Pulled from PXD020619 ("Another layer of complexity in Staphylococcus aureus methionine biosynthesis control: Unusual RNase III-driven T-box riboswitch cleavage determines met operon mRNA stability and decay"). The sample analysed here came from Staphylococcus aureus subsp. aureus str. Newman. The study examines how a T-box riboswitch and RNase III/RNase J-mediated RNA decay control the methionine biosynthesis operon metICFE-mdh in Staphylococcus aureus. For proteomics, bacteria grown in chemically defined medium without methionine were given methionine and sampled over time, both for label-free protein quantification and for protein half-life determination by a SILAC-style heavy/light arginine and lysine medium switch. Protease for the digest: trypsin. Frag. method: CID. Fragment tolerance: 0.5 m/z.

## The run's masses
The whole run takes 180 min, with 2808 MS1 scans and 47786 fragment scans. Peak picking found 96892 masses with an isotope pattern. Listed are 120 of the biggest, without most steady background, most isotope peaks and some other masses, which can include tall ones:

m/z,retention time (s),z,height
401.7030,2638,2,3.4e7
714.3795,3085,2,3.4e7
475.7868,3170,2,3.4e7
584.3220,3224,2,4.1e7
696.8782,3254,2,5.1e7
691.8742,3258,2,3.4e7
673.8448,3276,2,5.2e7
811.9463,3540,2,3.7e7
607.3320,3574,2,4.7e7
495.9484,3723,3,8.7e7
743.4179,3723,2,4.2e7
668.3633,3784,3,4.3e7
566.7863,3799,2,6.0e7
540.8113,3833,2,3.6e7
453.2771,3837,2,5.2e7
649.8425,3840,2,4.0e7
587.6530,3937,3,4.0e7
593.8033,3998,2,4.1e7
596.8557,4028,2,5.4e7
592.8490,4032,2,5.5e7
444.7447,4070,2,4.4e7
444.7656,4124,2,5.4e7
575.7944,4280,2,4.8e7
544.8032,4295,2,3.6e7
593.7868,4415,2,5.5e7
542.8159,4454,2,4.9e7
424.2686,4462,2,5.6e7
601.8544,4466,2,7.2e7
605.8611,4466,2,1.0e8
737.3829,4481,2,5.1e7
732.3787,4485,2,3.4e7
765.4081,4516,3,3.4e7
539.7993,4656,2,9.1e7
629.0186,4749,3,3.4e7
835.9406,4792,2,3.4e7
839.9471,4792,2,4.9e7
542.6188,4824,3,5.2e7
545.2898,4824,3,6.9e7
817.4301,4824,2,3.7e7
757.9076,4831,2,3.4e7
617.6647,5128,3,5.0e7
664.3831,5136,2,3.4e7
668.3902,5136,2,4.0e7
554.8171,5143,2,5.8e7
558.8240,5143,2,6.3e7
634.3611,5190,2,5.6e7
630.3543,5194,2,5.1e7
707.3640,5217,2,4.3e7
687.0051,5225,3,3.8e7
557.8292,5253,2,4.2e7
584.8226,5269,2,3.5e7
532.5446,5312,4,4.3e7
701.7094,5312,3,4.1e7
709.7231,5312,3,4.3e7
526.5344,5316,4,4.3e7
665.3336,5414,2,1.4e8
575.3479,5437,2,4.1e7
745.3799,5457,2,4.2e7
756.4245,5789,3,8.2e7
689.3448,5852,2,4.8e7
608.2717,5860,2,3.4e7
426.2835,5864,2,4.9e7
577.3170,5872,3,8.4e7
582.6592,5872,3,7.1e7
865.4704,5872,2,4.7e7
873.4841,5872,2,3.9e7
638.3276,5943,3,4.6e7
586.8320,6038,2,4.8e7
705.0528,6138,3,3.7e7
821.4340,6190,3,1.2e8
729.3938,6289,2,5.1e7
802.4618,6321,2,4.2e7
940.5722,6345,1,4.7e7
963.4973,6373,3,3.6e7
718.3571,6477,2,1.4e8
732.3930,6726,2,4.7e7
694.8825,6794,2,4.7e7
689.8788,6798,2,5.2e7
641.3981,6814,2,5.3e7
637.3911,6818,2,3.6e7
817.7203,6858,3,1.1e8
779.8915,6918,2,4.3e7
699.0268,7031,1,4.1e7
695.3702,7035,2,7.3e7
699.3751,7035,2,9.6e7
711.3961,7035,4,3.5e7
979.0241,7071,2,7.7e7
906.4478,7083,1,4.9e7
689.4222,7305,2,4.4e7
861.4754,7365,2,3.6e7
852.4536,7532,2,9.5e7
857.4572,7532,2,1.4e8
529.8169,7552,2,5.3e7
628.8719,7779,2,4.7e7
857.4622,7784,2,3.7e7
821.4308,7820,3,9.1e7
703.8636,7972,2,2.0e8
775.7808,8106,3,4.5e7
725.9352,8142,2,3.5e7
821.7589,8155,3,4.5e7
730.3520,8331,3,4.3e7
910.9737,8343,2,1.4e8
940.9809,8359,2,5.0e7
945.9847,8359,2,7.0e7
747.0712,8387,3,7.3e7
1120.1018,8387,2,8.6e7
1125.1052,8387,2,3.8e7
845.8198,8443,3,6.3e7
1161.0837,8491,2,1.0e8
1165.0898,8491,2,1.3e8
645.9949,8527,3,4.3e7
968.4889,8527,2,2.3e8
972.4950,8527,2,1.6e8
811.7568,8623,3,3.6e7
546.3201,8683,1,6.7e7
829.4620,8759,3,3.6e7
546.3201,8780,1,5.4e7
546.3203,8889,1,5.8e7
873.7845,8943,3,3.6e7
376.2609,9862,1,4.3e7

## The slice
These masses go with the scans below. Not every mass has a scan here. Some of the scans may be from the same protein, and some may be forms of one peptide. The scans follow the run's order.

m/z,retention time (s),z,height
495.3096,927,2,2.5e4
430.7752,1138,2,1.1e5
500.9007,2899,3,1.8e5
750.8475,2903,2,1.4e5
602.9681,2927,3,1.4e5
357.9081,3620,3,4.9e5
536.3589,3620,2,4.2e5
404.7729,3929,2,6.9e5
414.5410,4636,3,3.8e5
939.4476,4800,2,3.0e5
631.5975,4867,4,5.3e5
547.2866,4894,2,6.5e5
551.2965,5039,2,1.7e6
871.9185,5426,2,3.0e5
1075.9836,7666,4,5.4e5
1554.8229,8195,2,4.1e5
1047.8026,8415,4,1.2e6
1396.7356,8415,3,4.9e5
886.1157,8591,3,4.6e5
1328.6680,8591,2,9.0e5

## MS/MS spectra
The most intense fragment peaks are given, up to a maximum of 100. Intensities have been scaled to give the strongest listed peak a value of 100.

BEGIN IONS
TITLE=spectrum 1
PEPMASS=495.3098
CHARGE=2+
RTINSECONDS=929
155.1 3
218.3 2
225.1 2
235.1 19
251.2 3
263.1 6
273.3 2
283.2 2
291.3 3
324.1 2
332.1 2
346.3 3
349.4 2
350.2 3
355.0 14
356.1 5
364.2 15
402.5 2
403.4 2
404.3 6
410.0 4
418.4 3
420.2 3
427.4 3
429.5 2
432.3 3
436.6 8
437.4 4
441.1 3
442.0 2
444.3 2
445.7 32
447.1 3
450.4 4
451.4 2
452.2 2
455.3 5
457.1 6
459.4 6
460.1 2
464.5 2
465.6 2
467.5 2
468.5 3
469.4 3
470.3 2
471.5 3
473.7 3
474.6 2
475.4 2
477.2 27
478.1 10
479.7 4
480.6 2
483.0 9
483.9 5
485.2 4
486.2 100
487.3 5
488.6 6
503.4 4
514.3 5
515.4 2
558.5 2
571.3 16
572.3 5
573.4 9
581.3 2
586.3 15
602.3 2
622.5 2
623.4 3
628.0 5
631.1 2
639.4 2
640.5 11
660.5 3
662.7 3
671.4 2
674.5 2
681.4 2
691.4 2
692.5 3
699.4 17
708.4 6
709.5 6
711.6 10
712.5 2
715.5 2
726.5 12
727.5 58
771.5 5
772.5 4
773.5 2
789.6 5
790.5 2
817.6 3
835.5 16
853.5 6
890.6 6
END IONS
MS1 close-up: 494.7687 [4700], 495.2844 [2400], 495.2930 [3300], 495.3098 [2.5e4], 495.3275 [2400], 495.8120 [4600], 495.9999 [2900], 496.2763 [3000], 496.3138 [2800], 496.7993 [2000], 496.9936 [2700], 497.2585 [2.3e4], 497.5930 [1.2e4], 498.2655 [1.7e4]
Fragment matches: 155.1 -> y1, 235.1 -> a2, 263.1 -> b2, 291.3 -> y2, 332.1 -> b3-H2O, 350.2 -> b3, 364.2 -> y6 2+, 404.3 -> y3, 445.7 -> y7 2+, 486.2 -> precursor-H2O 2+, 503.4 -> y4, 586.3 -> b5, 623.4 -> y5-NH3, 640.5 -> y5, 681.4 -> b6-H2O, 699.4 -> b6, 709.5 -> y6-H2O, 727.5 -> y6, 817.6 -> b7-H2O, 835.5 -> b7, 890.6 -> y7
Top hit: VYSHVLK(+8.01)K(+8.01)
ID confidence: very high
Not ruled out: n/a
Source protein: CTP synthase (pyrG, A6QIX1)

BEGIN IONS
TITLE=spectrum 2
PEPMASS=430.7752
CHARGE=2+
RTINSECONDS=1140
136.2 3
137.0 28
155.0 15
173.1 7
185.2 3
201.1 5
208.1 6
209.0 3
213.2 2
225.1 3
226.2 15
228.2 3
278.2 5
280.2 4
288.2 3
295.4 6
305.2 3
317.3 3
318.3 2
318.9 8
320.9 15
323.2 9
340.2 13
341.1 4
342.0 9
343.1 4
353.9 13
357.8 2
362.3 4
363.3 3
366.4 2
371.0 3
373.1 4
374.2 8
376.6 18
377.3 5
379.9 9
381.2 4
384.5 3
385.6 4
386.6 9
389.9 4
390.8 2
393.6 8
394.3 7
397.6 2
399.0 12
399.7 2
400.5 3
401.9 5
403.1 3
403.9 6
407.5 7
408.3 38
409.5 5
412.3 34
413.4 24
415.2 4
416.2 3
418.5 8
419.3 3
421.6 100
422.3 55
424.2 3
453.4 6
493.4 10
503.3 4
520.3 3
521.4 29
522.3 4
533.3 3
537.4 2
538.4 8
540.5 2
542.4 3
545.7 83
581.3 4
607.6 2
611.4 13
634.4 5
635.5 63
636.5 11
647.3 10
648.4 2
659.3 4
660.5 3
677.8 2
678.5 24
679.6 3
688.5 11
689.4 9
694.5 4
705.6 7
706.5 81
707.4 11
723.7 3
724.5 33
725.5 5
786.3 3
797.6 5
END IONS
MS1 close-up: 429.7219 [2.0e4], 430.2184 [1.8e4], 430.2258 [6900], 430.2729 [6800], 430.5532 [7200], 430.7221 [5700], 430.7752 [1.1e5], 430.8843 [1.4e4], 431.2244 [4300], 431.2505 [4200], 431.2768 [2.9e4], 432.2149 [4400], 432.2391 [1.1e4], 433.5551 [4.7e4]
Fragment matches: 226.2 -> y2, 280.2 -> b2, 323.2 -> y3-NH3, 340.2 -> y3, 353.9 -> b6 2+, 408.3 -> b3, 421.6 -> precursor-H2O 2+, 453.4 -> y4, 493.4 -> a4, 521.4 -> b4, 522.3 -> b4 isotope, 581.3 -> y5, 635.5 -> b5, 636.5 -> b5 isotope, 678.5 -> a6, 688.5 -> b6-H2O, 694.5 -> y6, 706.5 -> b6, 707.4 -> b6 isotope
Top hit: R(+10.01)LQLNAK(+8.01)
ID confidence: very high
Not ruled out: n/a
Source protein: CTP synthase (pyrG, A6QIX1)

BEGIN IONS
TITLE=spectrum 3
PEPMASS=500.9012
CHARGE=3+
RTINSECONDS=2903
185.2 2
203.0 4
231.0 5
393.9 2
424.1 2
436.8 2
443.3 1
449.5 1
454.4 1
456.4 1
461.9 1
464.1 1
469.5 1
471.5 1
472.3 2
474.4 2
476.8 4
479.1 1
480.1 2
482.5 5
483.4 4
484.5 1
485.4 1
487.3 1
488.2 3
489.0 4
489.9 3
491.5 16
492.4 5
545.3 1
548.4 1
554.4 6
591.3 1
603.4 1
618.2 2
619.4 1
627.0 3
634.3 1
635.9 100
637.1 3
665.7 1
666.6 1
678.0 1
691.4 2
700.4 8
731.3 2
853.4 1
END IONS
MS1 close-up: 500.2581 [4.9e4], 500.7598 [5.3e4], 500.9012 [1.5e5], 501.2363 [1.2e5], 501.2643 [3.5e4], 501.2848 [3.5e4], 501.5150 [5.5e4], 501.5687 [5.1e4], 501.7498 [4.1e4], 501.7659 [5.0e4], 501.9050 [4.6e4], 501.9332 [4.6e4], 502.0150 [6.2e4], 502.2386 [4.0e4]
Fragment matches: 203.0 -> a2, 231.0 -> b2, 393.9 -> b3, 491.5 -> b8-NH3 2+, 554.4 -> y9 2+, 635.9 -> y10 2+, 700.4 -> y11 2+
Top hit: TEYEMTQDLKDK
ID confidence: very high
Not ruled out: n/a
Source protein: CTP synthase (pyrG, A6QIX1)

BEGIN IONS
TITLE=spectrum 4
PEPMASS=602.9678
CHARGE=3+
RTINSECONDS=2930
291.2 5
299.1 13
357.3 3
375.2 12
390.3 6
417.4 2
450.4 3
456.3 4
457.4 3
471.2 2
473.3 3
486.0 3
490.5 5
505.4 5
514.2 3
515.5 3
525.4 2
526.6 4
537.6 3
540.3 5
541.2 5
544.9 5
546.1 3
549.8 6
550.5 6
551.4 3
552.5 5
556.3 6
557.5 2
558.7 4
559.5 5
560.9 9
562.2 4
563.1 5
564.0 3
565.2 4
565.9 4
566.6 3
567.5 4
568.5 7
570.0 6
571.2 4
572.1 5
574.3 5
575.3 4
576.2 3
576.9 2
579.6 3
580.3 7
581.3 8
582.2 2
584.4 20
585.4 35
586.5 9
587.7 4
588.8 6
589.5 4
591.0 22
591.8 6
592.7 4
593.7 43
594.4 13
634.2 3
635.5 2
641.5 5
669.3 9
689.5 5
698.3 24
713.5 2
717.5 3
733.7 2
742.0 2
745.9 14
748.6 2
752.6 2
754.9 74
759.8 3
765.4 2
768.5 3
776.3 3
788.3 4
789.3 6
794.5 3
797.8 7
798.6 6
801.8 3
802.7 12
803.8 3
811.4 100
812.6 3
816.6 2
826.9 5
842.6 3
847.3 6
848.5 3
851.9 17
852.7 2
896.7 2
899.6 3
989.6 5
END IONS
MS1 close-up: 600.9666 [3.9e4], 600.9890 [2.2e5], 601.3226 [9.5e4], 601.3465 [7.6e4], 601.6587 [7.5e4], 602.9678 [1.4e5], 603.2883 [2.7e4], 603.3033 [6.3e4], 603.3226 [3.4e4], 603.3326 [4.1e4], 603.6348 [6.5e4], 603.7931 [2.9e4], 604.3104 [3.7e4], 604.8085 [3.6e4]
Fragment matches: 299.1 -> b3, 560.9 -> b10-H2O 2+, 669.3 -> y6, 698.3 -> y12 2+, 745.9 -> y13-H2O 2+, 754.9 -> y13 2+, 794.5 -> b7, 811.4 -> y14 2+
Top hit: NALLNHMNTEQSEAVK(+8.01)
ID confidence: very high
Not ruled out: n/a
Source protein: ATP-dependent DNA helicase PcrA (pcrA, P64318)

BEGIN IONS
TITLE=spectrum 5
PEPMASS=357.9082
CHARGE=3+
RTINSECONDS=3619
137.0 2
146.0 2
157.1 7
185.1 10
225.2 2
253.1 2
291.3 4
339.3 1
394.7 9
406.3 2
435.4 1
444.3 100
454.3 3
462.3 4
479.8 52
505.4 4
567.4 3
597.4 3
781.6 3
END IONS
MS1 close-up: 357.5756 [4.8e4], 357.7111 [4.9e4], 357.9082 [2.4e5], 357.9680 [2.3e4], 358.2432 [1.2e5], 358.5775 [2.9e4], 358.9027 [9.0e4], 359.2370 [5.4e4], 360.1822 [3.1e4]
Fragment matches: 157.1 -> a2, 185.1 -> b2, 253.1 -> y4 2+, 291.3 -> y2, 394.7 -> y7 2+, 406.3 -> y3, 444.3 -> y8 2+, 454.3 -> b5, 479.8 -> y9 2+, 505.4 -> y4, 567.4 -> b6, 781.6 -> b8
Top hit: LAVGLLVDK(+8.01)K(+8.01)
ID confidence: very high
Not ruled out: n/a
Source protein: Uncharacterized protein (NWMN_0632, A0A0H3K7D8)

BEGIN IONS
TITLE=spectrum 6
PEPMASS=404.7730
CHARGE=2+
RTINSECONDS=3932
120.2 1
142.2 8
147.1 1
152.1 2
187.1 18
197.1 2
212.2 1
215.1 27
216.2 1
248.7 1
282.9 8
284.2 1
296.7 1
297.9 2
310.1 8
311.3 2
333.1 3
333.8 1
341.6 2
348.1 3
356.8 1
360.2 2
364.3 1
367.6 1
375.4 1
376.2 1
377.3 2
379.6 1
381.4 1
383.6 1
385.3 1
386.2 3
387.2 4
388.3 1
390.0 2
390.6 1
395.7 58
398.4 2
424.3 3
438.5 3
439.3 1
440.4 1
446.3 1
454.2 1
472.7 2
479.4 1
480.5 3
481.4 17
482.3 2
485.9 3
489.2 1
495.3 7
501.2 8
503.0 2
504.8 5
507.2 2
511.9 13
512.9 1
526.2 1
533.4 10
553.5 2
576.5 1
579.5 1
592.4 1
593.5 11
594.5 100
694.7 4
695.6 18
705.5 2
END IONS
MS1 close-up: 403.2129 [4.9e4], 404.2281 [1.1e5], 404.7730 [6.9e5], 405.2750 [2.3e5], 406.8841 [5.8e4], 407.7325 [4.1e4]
Fragment matches: 187.1 -> a2, 215.1 -> b2, 310.1 -> b3-H2O, 395.7 -> precursor-H2O 2+, 424.3 -> y4, 480.5 -> b5-H2O, 481.4 -> y5, 482.3 -> y5 isotope, 594.5 -> y6, 695.6 -> y7
Top hit: ITIGLVGK(+8.01)
ID confidence: very high
Not ruled out: n/a
Source protein: CTP synthase (pyrG, A6QIX1)

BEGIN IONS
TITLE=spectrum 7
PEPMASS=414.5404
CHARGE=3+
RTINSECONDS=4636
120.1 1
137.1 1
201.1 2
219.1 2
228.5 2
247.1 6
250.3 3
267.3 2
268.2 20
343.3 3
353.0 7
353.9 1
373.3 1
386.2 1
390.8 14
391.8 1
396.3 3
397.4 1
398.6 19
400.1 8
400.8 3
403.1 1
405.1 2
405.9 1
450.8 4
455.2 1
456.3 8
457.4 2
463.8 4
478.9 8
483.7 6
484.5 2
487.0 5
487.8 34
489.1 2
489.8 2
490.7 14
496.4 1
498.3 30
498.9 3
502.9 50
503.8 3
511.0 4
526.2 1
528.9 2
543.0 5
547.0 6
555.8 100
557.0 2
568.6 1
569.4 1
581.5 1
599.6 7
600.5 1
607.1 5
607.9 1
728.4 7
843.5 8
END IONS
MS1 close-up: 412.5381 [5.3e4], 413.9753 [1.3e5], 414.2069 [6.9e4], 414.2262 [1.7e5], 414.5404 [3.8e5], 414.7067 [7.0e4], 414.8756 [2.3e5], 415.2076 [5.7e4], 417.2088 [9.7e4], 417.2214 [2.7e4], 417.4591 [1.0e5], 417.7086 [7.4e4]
Fragment matches: 247.1 -> b2, 250.3 -> y2-H2O, 268.2 -> y2, 487.8 -> b8 2+, 498.3 -> y8 2+, 555.8 -> y9 2+
Top hit: MDFNTHLDLK(+8.01)
ID confidence: low
Not ruled out: n/a
Source protein: Uncharacterized protein (NWMN_0632, A0A0H3K7D8), if the peptide is right

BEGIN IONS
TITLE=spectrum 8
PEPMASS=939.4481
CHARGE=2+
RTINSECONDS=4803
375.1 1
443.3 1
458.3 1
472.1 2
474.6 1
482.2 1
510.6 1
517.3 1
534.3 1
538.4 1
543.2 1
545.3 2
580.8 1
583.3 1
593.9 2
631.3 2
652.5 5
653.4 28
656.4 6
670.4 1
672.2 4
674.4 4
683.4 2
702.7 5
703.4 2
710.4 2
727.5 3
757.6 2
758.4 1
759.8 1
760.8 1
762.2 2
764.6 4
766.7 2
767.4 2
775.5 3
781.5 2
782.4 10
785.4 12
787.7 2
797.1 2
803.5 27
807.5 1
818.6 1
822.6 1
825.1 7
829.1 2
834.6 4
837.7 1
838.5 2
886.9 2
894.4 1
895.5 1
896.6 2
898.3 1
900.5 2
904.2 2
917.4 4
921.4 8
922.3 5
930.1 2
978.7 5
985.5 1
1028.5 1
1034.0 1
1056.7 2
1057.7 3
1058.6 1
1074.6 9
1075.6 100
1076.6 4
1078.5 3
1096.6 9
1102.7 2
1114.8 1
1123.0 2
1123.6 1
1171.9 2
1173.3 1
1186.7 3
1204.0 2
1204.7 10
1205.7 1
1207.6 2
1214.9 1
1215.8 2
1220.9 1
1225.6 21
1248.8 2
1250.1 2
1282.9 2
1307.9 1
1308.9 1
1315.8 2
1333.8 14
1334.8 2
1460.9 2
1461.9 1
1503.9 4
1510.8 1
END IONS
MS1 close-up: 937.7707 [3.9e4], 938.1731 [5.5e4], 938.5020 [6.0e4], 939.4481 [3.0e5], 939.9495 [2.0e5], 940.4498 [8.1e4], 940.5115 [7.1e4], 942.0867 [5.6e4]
Fragment matches: 545.3 -> b6, 653.4 -> y6, 656.4 -> b7-H2O, 674.4 -> b7, 764.6 -> y7-H2O, 775.5 -> a8, 782.4 -> y7, 785.4 -> b8-H2O, 803.5 -> b8, 838.5 -> y16 2+, 900.5 -> b9, 978.7 -> y9, 1057.7 -> y10-H2O, 1075.6 -> y10, 1076.6 -> y10 isotope, 1078.5 -> b11-H2O, 1096.6 -> b11, 1186.7 -> y11-H2O, 1204.7 -> y11, 1205.7 -> y11 isotope, 1207.6 -> b12-H2O, 1225.6 -> b12, 1315.8 -> y12-H2O, 1333.8 -> y12, 1334.8 -> y12 isotope, 1503.9 -> y14
Top hit: MAGDGLEEPPVEPGMNVK(+8.01)
ID confidence: very high
Not ruled out: n/a
Source protein: Putative zinc metalloprotease SAV1262 (SAV1262, P63332)

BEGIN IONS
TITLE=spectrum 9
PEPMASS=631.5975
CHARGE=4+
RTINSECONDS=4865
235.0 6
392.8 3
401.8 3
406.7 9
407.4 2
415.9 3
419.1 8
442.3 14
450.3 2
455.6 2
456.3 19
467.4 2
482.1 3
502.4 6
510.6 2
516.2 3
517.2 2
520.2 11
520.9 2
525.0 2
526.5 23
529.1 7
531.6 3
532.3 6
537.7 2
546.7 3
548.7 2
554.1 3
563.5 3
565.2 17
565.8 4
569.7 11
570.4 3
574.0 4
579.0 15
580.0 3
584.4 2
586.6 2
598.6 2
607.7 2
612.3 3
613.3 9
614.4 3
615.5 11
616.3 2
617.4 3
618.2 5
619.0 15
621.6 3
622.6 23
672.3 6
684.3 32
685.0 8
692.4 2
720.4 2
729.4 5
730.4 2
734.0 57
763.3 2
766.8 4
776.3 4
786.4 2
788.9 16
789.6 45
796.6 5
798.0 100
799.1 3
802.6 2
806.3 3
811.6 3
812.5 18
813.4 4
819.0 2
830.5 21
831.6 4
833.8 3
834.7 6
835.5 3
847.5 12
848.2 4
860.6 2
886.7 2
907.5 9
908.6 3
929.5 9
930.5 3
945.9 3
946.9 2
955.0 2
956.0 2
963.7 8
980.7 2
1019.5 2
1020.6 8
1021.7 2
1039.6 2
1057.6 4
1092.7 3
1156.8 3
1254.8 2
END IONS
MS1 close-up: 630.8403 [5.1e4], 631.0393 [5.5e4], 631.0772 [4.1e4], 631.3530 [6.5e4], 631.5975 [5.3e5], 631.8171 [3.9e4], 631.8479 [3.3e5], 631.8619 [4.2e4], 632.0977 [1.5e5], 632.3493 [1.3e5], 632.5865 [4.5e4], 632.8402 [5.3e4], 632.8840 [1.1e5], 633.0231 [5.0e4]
Fragment matches: 450.3 -> y3, 563.5 -> y4, 579.0 -> b11 2+, 615.5 -> b5, 616.3 -> b5 isotope, 672.3 -> b6, 684.3 -> y11 2+ or b13 2+, 729.4 -> b7, 730.4 -> b7 isotope, 734.0 -> y12 2+, 788.9 -> y13-H2O 2+, 798.0 -> y13 2+, 812.5 -> b8-H2O, 830.5 -> b8, 831.6 -> b8 isotope, 847.5 -> y14 2+, 907.5 -> y7, 908.6 -> y7 isotope, 929.5 -> b9, 930.5 -> b9 isotope, 1020.6 -> y8, 1021.7 -> y8 isotope, 1057.6 -> b10, 1254.8 -> y10
Top hit: R(+10.01)GDYLGGTVQVIPHITNEIK(+8.01)ER(+10.01)
ID confidence: very high
Not ruled out: n/a
Source protein: CTP synthase (pyrG, A6QIX1)

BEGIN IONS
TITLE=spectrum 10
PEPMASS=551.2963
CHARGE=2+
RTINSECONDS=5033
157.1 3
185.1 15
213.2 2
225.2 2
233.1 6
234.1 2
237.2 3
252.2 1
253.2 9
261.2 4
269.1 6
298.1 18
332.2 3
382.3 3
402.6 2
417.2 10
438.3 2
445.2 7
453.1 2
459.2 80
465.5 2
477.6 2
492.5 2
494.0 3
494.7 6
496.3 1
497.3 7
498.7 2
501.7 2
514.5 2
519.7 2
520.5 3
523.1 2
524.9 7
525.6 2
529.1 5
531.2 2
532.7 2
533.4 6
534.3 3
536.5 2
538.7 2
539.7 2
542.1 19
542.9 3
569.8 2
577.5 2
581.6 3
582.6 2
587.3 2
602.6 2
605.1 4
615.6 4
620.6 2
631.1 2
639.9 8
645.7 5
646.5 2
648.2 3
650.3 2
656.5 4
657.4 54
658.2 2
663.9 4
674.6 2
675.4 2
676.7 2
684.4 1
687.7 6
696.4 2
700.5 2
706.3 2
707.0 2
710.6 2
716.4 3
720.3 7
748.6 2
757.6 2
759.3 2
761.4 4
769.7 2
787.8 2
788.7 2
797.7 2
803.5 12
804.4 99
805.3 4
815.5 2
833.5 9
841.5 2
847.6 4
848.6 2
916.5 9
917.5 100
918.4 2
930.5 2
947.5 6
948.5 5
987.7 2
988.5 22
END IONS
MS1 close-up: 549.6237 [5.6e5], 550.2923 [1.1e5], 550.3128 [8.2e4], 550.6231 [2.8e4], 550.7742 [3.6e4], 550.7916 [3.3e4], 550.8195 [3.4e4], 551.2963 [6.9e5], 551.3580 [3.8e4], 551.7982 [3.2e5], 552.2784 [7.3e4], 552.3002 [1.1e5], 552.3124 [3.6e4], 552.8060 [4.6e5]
Fragment matches: 157.1 -> a2, 185.1 -> b2, 269.1 -> y2, 298.1 -> b3, 382.3 -> y3, 445.2 -> b4, 459.2 -> y7 2+, 494.7 -> y8 2+, 497.3 -> y4, 542.1 -> precursor-H2O 2+, 657.4 -> y5, 658.2 -> y5 isotope, 720.3 -> b6, 804.4 -> y6, 805.3 -> y6 isotope, 833.5 -> b7, 917.5 -> y7, 918.4 -> y7 isotope, 930.5 -> b8-NH3, 947.5 -> b8, 988.5 -> y8
Top hit: IALFC(+57.02)DINK(+8.01)
ID confidence: very high
Not ruled out: n/a
Source protein: CTP synthase (pyrG, A6QIX1)

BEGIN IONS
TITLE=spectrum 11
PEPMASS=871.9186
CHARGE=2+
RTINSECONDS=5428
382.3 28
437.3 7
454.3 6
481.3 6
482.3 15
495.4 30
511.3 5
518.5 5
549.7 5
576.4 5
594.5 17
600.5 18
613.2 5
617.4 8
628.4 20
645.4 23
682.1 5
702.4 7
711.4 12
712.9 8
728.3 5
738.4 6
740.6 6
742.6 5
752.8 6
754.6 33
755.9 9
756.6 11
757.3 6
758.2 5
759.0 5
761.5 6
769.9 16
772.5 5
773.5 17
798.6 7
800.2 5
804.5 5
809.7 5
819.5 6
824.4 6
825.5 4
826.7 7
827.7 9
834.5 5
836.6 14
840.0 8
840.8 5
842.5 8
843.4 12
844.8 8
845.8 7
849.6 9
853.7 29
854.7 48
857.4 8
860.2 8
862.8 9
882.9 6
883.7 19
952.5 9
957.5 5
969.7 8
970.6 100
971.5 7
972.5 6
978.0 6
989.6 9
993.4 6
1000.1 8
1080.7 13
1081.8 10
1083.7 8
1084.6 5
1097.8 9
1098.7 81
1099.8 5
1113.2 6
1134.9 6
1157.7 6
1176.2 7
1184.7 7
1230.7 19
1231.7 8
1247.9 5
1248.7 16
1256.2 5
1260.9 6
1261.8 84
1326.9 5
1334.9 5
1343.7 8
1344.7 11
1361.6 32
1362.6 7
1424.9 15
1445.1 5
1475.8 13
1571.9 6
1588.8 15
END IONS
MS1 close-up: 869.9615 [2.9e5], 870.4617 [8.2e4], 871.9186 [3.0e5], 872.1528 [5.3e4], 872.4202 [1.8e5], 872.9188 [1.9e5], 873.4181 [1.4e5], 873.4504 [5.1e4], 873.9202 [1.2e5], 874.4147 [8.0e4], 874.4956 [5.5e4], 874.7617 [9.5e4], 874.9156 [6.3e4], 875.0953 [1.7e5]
Fragment matches: 382.3 -> y3, 454.3 -> a4, 482.3 -> b4, 495.4 -> y4, 594.5 -> y5, 617.4 -> a5, 628.4 -> b5-NH3, 645.4 -> b5, 712.9 -> y11 2+, 754.6 -> y6, 756.6 -> b6-NH3, 769.9 -> y12 2+, 773.5 -> b6, 842.5 -> b7-H2O, 843.4 -> b7-NH3 or y13 2+, 883.7 -> y7, 952.5 -> y8-H2O, 970.6 -> y8, 989.6 -> b8, 1080.7 -> y9-H2O, 1081.8 -> y9-H2O isotope, 1098.7 -> y9, 1099.8 -> y9 isotope, 1248.7 -> b10, 1261.8 -> y10, 1343.7 -> b11-H2O, 1344.7 -> b11-NH3, 1361.6 -> b11, 1362.6 -> b11 isotope, 1424.9 -> y11, 1475.8 -> b12, 1588.8 -> b13
Top hit: GFNYYQSEC(+57.02)VINLK(+8.01)
ID confidence: very high
Not ruled out: n/a
Source protein: Uncharacterized protein (NWMN_1289, A0A0H3K8G8)

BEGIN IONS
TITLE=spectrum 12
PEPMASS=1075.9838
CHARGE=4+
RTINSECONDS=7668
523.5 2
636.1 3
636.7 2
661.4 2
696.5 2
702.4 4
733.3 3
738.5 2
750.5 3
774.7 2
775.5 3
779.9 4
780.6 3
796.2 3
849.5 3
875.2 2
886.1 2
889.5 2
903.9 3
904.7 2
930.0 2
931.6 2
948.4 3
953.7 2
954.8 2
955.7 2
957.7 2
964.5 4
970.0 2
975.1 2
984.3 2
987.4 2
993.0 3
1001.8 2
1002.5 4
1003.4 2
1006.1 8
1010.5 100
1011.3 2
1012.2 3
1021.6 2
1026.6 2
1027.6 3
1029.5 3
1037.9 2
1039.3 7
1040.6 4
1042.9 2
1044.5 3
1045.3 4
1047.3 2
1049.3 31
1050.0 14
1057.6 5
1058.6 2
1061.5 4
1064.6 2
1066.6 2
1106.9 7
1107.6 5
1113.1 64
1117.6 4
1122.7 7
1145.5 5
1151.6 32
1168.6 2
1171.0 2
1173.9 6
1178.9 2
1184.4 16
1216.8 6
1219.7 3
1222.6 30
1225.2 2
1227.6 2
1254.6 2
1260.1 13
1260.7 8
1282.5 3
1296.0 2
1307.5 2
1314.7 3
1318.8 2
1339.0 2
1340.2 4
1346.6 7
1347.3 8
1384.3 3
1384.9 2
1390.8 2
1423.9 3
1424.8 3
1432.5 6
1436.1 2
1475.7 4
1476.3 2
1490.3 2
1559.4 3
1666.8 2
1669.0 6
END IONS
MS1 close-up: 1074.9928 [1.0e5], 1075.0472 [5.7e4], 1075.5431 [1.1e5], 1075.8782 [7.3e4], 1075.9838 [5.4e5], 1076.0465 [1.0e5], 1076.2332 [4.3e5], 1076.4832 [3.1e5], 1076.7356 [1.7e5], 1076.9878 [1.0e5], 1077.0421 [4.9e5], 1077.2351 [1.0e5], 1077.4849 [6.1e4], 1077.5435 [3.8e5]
Fragment matches: 733.3 -> b6-NH3, 849.5 -> b7, 889.5 -> y7, 964.5 -> b8, 1002.5 -> y8, 1003.4 -> y8 isotope, 1010.5 -> b18 2+, 1044.5 -> b9-NH3, 1061.5 -> b9, 1113.1 -> y30 3+, 1117.6 -> y9, 1151.6 -> y31 3+, 1184.4 -> y32 3+, 1222.6 -> y33 3+, 1260.1 -> y34 3+, 1669.0 -> y30 2+
Top hit: FDPYLNVDPGTMSPYQHGEVFVTDDGAETDLDLGHYER picked at isotope +1
ID confidence: high
Not ruled out: n/a
Source protein: CTP synthase (pyrG, A6QIX1)

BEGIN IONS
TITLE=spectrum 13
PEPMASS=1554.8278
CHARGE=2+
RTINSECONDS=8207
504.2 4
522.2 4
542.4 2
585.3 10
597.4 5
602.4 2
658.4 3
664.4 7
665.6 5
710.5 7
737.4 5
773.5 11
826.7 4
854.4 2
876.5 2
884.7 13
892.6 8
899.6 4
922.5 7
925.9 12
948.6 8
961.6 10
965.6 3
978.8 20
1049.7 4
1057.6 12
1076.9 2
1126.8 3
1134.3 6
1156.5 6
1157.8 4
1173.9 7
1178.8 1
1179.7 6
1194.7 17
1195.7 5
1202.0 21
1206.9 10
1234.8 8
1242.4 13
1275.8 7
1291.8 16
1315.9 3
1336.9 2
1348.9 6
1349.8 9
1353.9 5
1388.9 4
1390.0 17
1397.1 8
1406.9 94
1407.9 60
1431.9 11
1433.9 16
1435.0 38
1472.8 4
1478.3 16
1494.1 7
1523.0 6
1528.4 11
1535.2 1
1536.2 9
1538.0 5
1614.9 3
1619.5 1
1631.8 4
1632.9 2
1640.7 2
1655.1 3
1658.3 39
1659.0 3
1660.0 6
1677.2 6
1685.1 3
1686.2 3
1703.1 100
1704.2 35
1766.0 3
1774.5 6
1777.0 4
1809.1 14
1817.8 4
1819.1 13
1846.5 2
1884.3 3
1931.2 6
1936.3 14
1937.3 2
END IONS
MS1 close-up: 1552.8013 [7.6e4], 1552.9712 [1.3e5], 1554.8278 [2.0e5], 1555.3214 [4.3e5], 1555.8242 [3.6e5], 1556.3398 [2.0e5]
Fragment matches: 737.4 -> b8-NH3, 961.6 -> b10-NH3, 978.8 -> b10, 1049.7 -> b11, 1076.9 -> y9, 1173.9 -> y10, 1178.8 -> b12, 1242.4 -> y23 2+, 1291.8 -> b13, 1336.9 -> y11, 1388.9 -> b14-H2O, 1406.9 -> b14, 1407.9 -> b14 isotope, 1433.9 -> y12, 1659.0 -> b17-NH3, 1685.1 -> y15-H2O, 1686.2 -> y15-H2O isotope, 1703.1 -> y15, 1704.2 -> y15 isotope, 1931.2 -> y17, 1936.3 -> b19, 1937.3 -> b19 isotope
Top hit: NVLGLEGAHSAELDPATPYPIIDLLPEQK(+8.01)
ID confidence: moderate
Not ruled out: n/a
Source protein: CTP synthase (pyrG, A6QIX1), if the peptide is right

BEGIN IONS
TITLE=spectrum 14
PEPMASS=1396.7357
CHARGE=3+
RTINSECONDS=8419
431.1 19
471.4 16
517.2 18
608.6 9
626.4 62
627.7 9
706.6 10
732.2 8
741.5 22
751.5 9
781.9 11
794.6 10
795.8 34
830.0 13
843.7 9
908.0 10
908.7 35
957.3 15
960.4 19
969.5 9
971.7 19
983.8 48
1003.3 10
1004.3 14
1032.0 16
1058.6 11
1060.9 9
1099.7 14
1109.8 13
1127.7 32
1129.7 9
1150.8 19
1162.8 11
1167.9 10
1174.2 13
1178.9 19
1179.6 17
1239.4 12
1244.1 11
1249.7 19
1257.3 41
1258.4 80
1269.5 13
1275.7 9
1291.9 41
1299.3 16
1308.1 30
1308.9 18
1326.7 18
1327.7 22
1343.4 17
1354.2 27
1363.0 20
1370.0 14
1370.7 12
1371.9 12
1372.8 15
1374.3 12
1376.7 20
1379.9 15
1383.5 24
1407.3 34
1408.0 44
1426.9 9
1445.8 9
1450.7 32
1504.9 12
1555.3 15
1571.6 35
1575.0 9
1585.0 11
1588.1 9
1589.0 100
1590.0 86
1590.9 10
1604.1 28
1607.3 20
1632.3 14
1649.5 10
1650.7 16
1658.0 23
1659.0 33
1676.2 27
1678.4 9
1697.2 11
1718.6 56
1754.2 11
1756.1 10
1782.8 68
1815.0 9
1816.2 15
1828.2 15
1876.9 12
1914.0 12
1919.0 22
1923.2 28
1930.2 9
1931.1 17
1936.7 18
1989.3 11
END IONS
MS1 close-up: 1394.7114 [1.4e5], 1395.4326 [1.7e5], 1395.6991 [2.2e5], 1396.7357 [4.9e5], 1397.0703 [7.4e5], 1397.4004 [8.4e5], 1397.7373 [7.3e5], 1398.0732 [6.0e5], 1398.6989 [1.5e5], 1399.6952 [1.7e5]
Fragment matches: 608.6 -> b6-H2O or y6-H2O, 626.4 -> y6 or b6, 741.5 -> y7, 983.8 -> y9, 1178.9 -> b12 or b23-H2O 2+, 1257.3 -> y22 2+, 1269.5 -> y35 3+, 1291.9 -> b13, 1308.1 -> y23 2+, 1343.4 -> y24 2+, 1363.0 -> y12, 1575.0 -> b16, 1589.0 -> y14, 1590.0 -> y14 isotope, 1649.5 -> y30 2+, 1658.0 -> b17-H2O, 1659.0 -> b17-NH3, 1676.2 -> b17, 1756.1 -> b18-NH3, 1815.0 -> y16, 1930.2 -> y17
Top hit: NVLGLEGAHSAELDPATPYPIIDLLPEQK(+8.01)DIEDLGGTLR(+10.01)
ID confidence: high
Not ruled out: n/a
Source protein: CTP synthase (pyrG, A6QIX1)

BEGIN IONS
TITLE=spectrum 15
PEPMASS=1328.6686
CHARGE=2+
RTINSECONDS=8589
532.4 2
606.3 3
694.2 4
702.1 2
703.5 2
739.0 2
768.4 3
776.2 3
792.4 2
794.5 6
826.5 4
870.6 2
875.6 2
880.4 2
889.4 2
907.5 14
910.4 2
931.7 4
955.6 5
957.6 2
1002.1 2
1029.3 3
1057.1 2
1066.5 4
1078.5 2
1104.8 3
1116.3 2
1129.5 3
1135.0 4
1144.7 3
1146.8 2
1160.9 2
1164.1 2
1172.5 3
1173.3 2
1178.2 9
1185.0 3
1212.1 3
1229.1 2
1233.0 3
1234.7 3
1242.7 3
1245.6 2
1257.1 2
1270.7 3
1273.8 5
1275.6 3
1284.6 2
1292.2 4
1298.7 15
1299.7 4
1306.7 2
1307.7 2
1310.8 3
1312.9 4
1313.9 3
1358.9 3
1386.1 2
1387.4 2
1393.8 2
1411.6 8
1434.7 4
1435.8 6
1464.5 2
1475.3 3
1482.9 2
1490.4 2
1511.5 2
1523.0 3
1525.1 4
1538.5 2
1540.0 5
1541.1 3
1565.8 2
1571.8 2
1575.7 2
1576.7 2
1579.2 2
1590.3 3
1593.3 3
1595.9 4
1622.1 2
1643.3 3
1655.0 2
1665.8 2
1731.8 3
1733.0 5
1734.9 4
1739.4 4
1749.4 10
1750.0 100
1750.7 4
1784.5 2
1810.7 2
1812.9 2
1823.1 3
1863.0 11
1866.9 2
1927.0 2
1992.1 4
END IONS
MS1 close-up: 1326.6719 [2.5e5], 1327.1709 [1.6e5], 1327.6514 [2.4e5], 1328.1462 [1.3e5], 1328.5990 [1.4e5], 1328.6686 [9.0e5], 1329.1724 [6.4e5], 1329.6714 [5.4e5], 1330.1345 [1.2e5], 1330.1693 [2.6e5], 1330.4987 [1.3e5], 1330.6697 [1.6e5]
Fragment matches: 794.5 -> b7, 889.4 -> b8-H2O, 907.5 -> b8, 955.6 -> y8, 1066.5 -> y9-NH3, 1178.2 -> y20 2+, 1245.6 -> b11, 1298.7 -> y11, 1299.7 -> y11 isotope, 1358.9 -> b12, 1393.8 -> y12-H2O, 1411.6 -> y12, 1540.0 -> y13, 1541.1 -> y13 isotope, 1733.0 -> y15-NH3, 1750.0 -> y15, 1863.0 -> y16, 1992.1 -> y17
Top hit: DADSLYEIPLQLSQQNMDDIVIK(+8.01)
ID confidence: very high
Not ruled out: n/a
Source protein: CTP synthase (pyrG, A6QIX1)

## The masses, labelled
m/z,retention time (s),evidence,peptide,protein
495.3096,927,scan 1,VYSHVLK(+8.01)K(+8.01),pyrG
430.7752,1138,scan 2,R(+10.01)LQLNAK(+8.01),pyrG
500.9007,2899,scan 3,TEYEMTQDLKDK,pyrG
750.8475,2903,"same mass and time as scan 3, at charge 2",TEYEMTQDLKDK,pyrG
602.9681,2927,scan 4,NALLNHMNTEQSEAVK(+8.01),pcrA
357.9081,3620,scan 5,LAVGLLVDK(+8.01)K(+8.01),Uncharacterized protein (A0A0H3K7D8)
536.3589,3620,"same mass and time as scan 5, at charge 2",LAVGLLVDK(+8.01)K(+8.01),Uncharacterized protein (A0A0H3K7D8)
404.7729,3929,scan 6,ITIGLVGK(+8.01),pyrG
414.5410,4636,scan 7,MDFNTHLDLK(+8.01) (uncertain),"Uncharacterized protein (A0A0H3K7D8), if the peptide is right"
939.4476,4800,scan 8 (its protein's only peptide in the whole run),MAGDGLEEPPVEPGMNVK(+8.01),SAV1262 (rests on one peptide)
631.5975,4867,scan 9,R(+10.01)GDYLGGTVQVIPHITNEIK(+8.01)ER(+10.01),pyrG
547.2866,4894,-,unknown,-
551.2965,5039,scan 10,IALFC(+57.02)DINK(+8.01),pyrG
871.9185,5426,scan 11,GFNYYQSEC(+57.02)VINLK(+8.01),Uncharacterized protein (A0A0H3K8G8)
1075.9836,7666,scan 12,FDPYLNVDPGTMSPYQHGEVFVTDDGAETDLDLGHYER picked at isotope +1,pyrG
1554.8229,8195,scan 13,NVLGLEGAHSAELDPATPYPIIDLLPEQK(+8.01) (uncertain),"pyrG, if the peptide is right"
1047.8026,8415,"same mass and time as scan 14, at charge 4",NVLGLEGAHSAELDPATPYPIIDLLPEQK(+8.01)DIEDLGGTLR(+10.01),pyrG
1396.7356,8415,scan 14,NVLGLEGAHSAELDPATPYPIIDLLPEQK(+8.01)DIEDLGGTLR(+10.01),pyrG
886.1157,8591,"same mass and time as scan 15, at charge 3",DADSLYEIPLQLSQQNMDDIVIK(+8.01),pyrG
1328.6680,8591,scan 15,DADSLYEIPLQLSQQNMDDIVIK(+8.01),pyrG

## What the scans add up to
- Scans 1, 2, 3, 6, 9, 10, 12, 14 and 15: 9 peptides of CTP synthase (pyrG, A6QIX1). These scans cover residues 40-77, 94-101, 104-125, 213-233, 241-270, 292-299 and 395-433 of its 536 residues. Scan 13 may belong here too.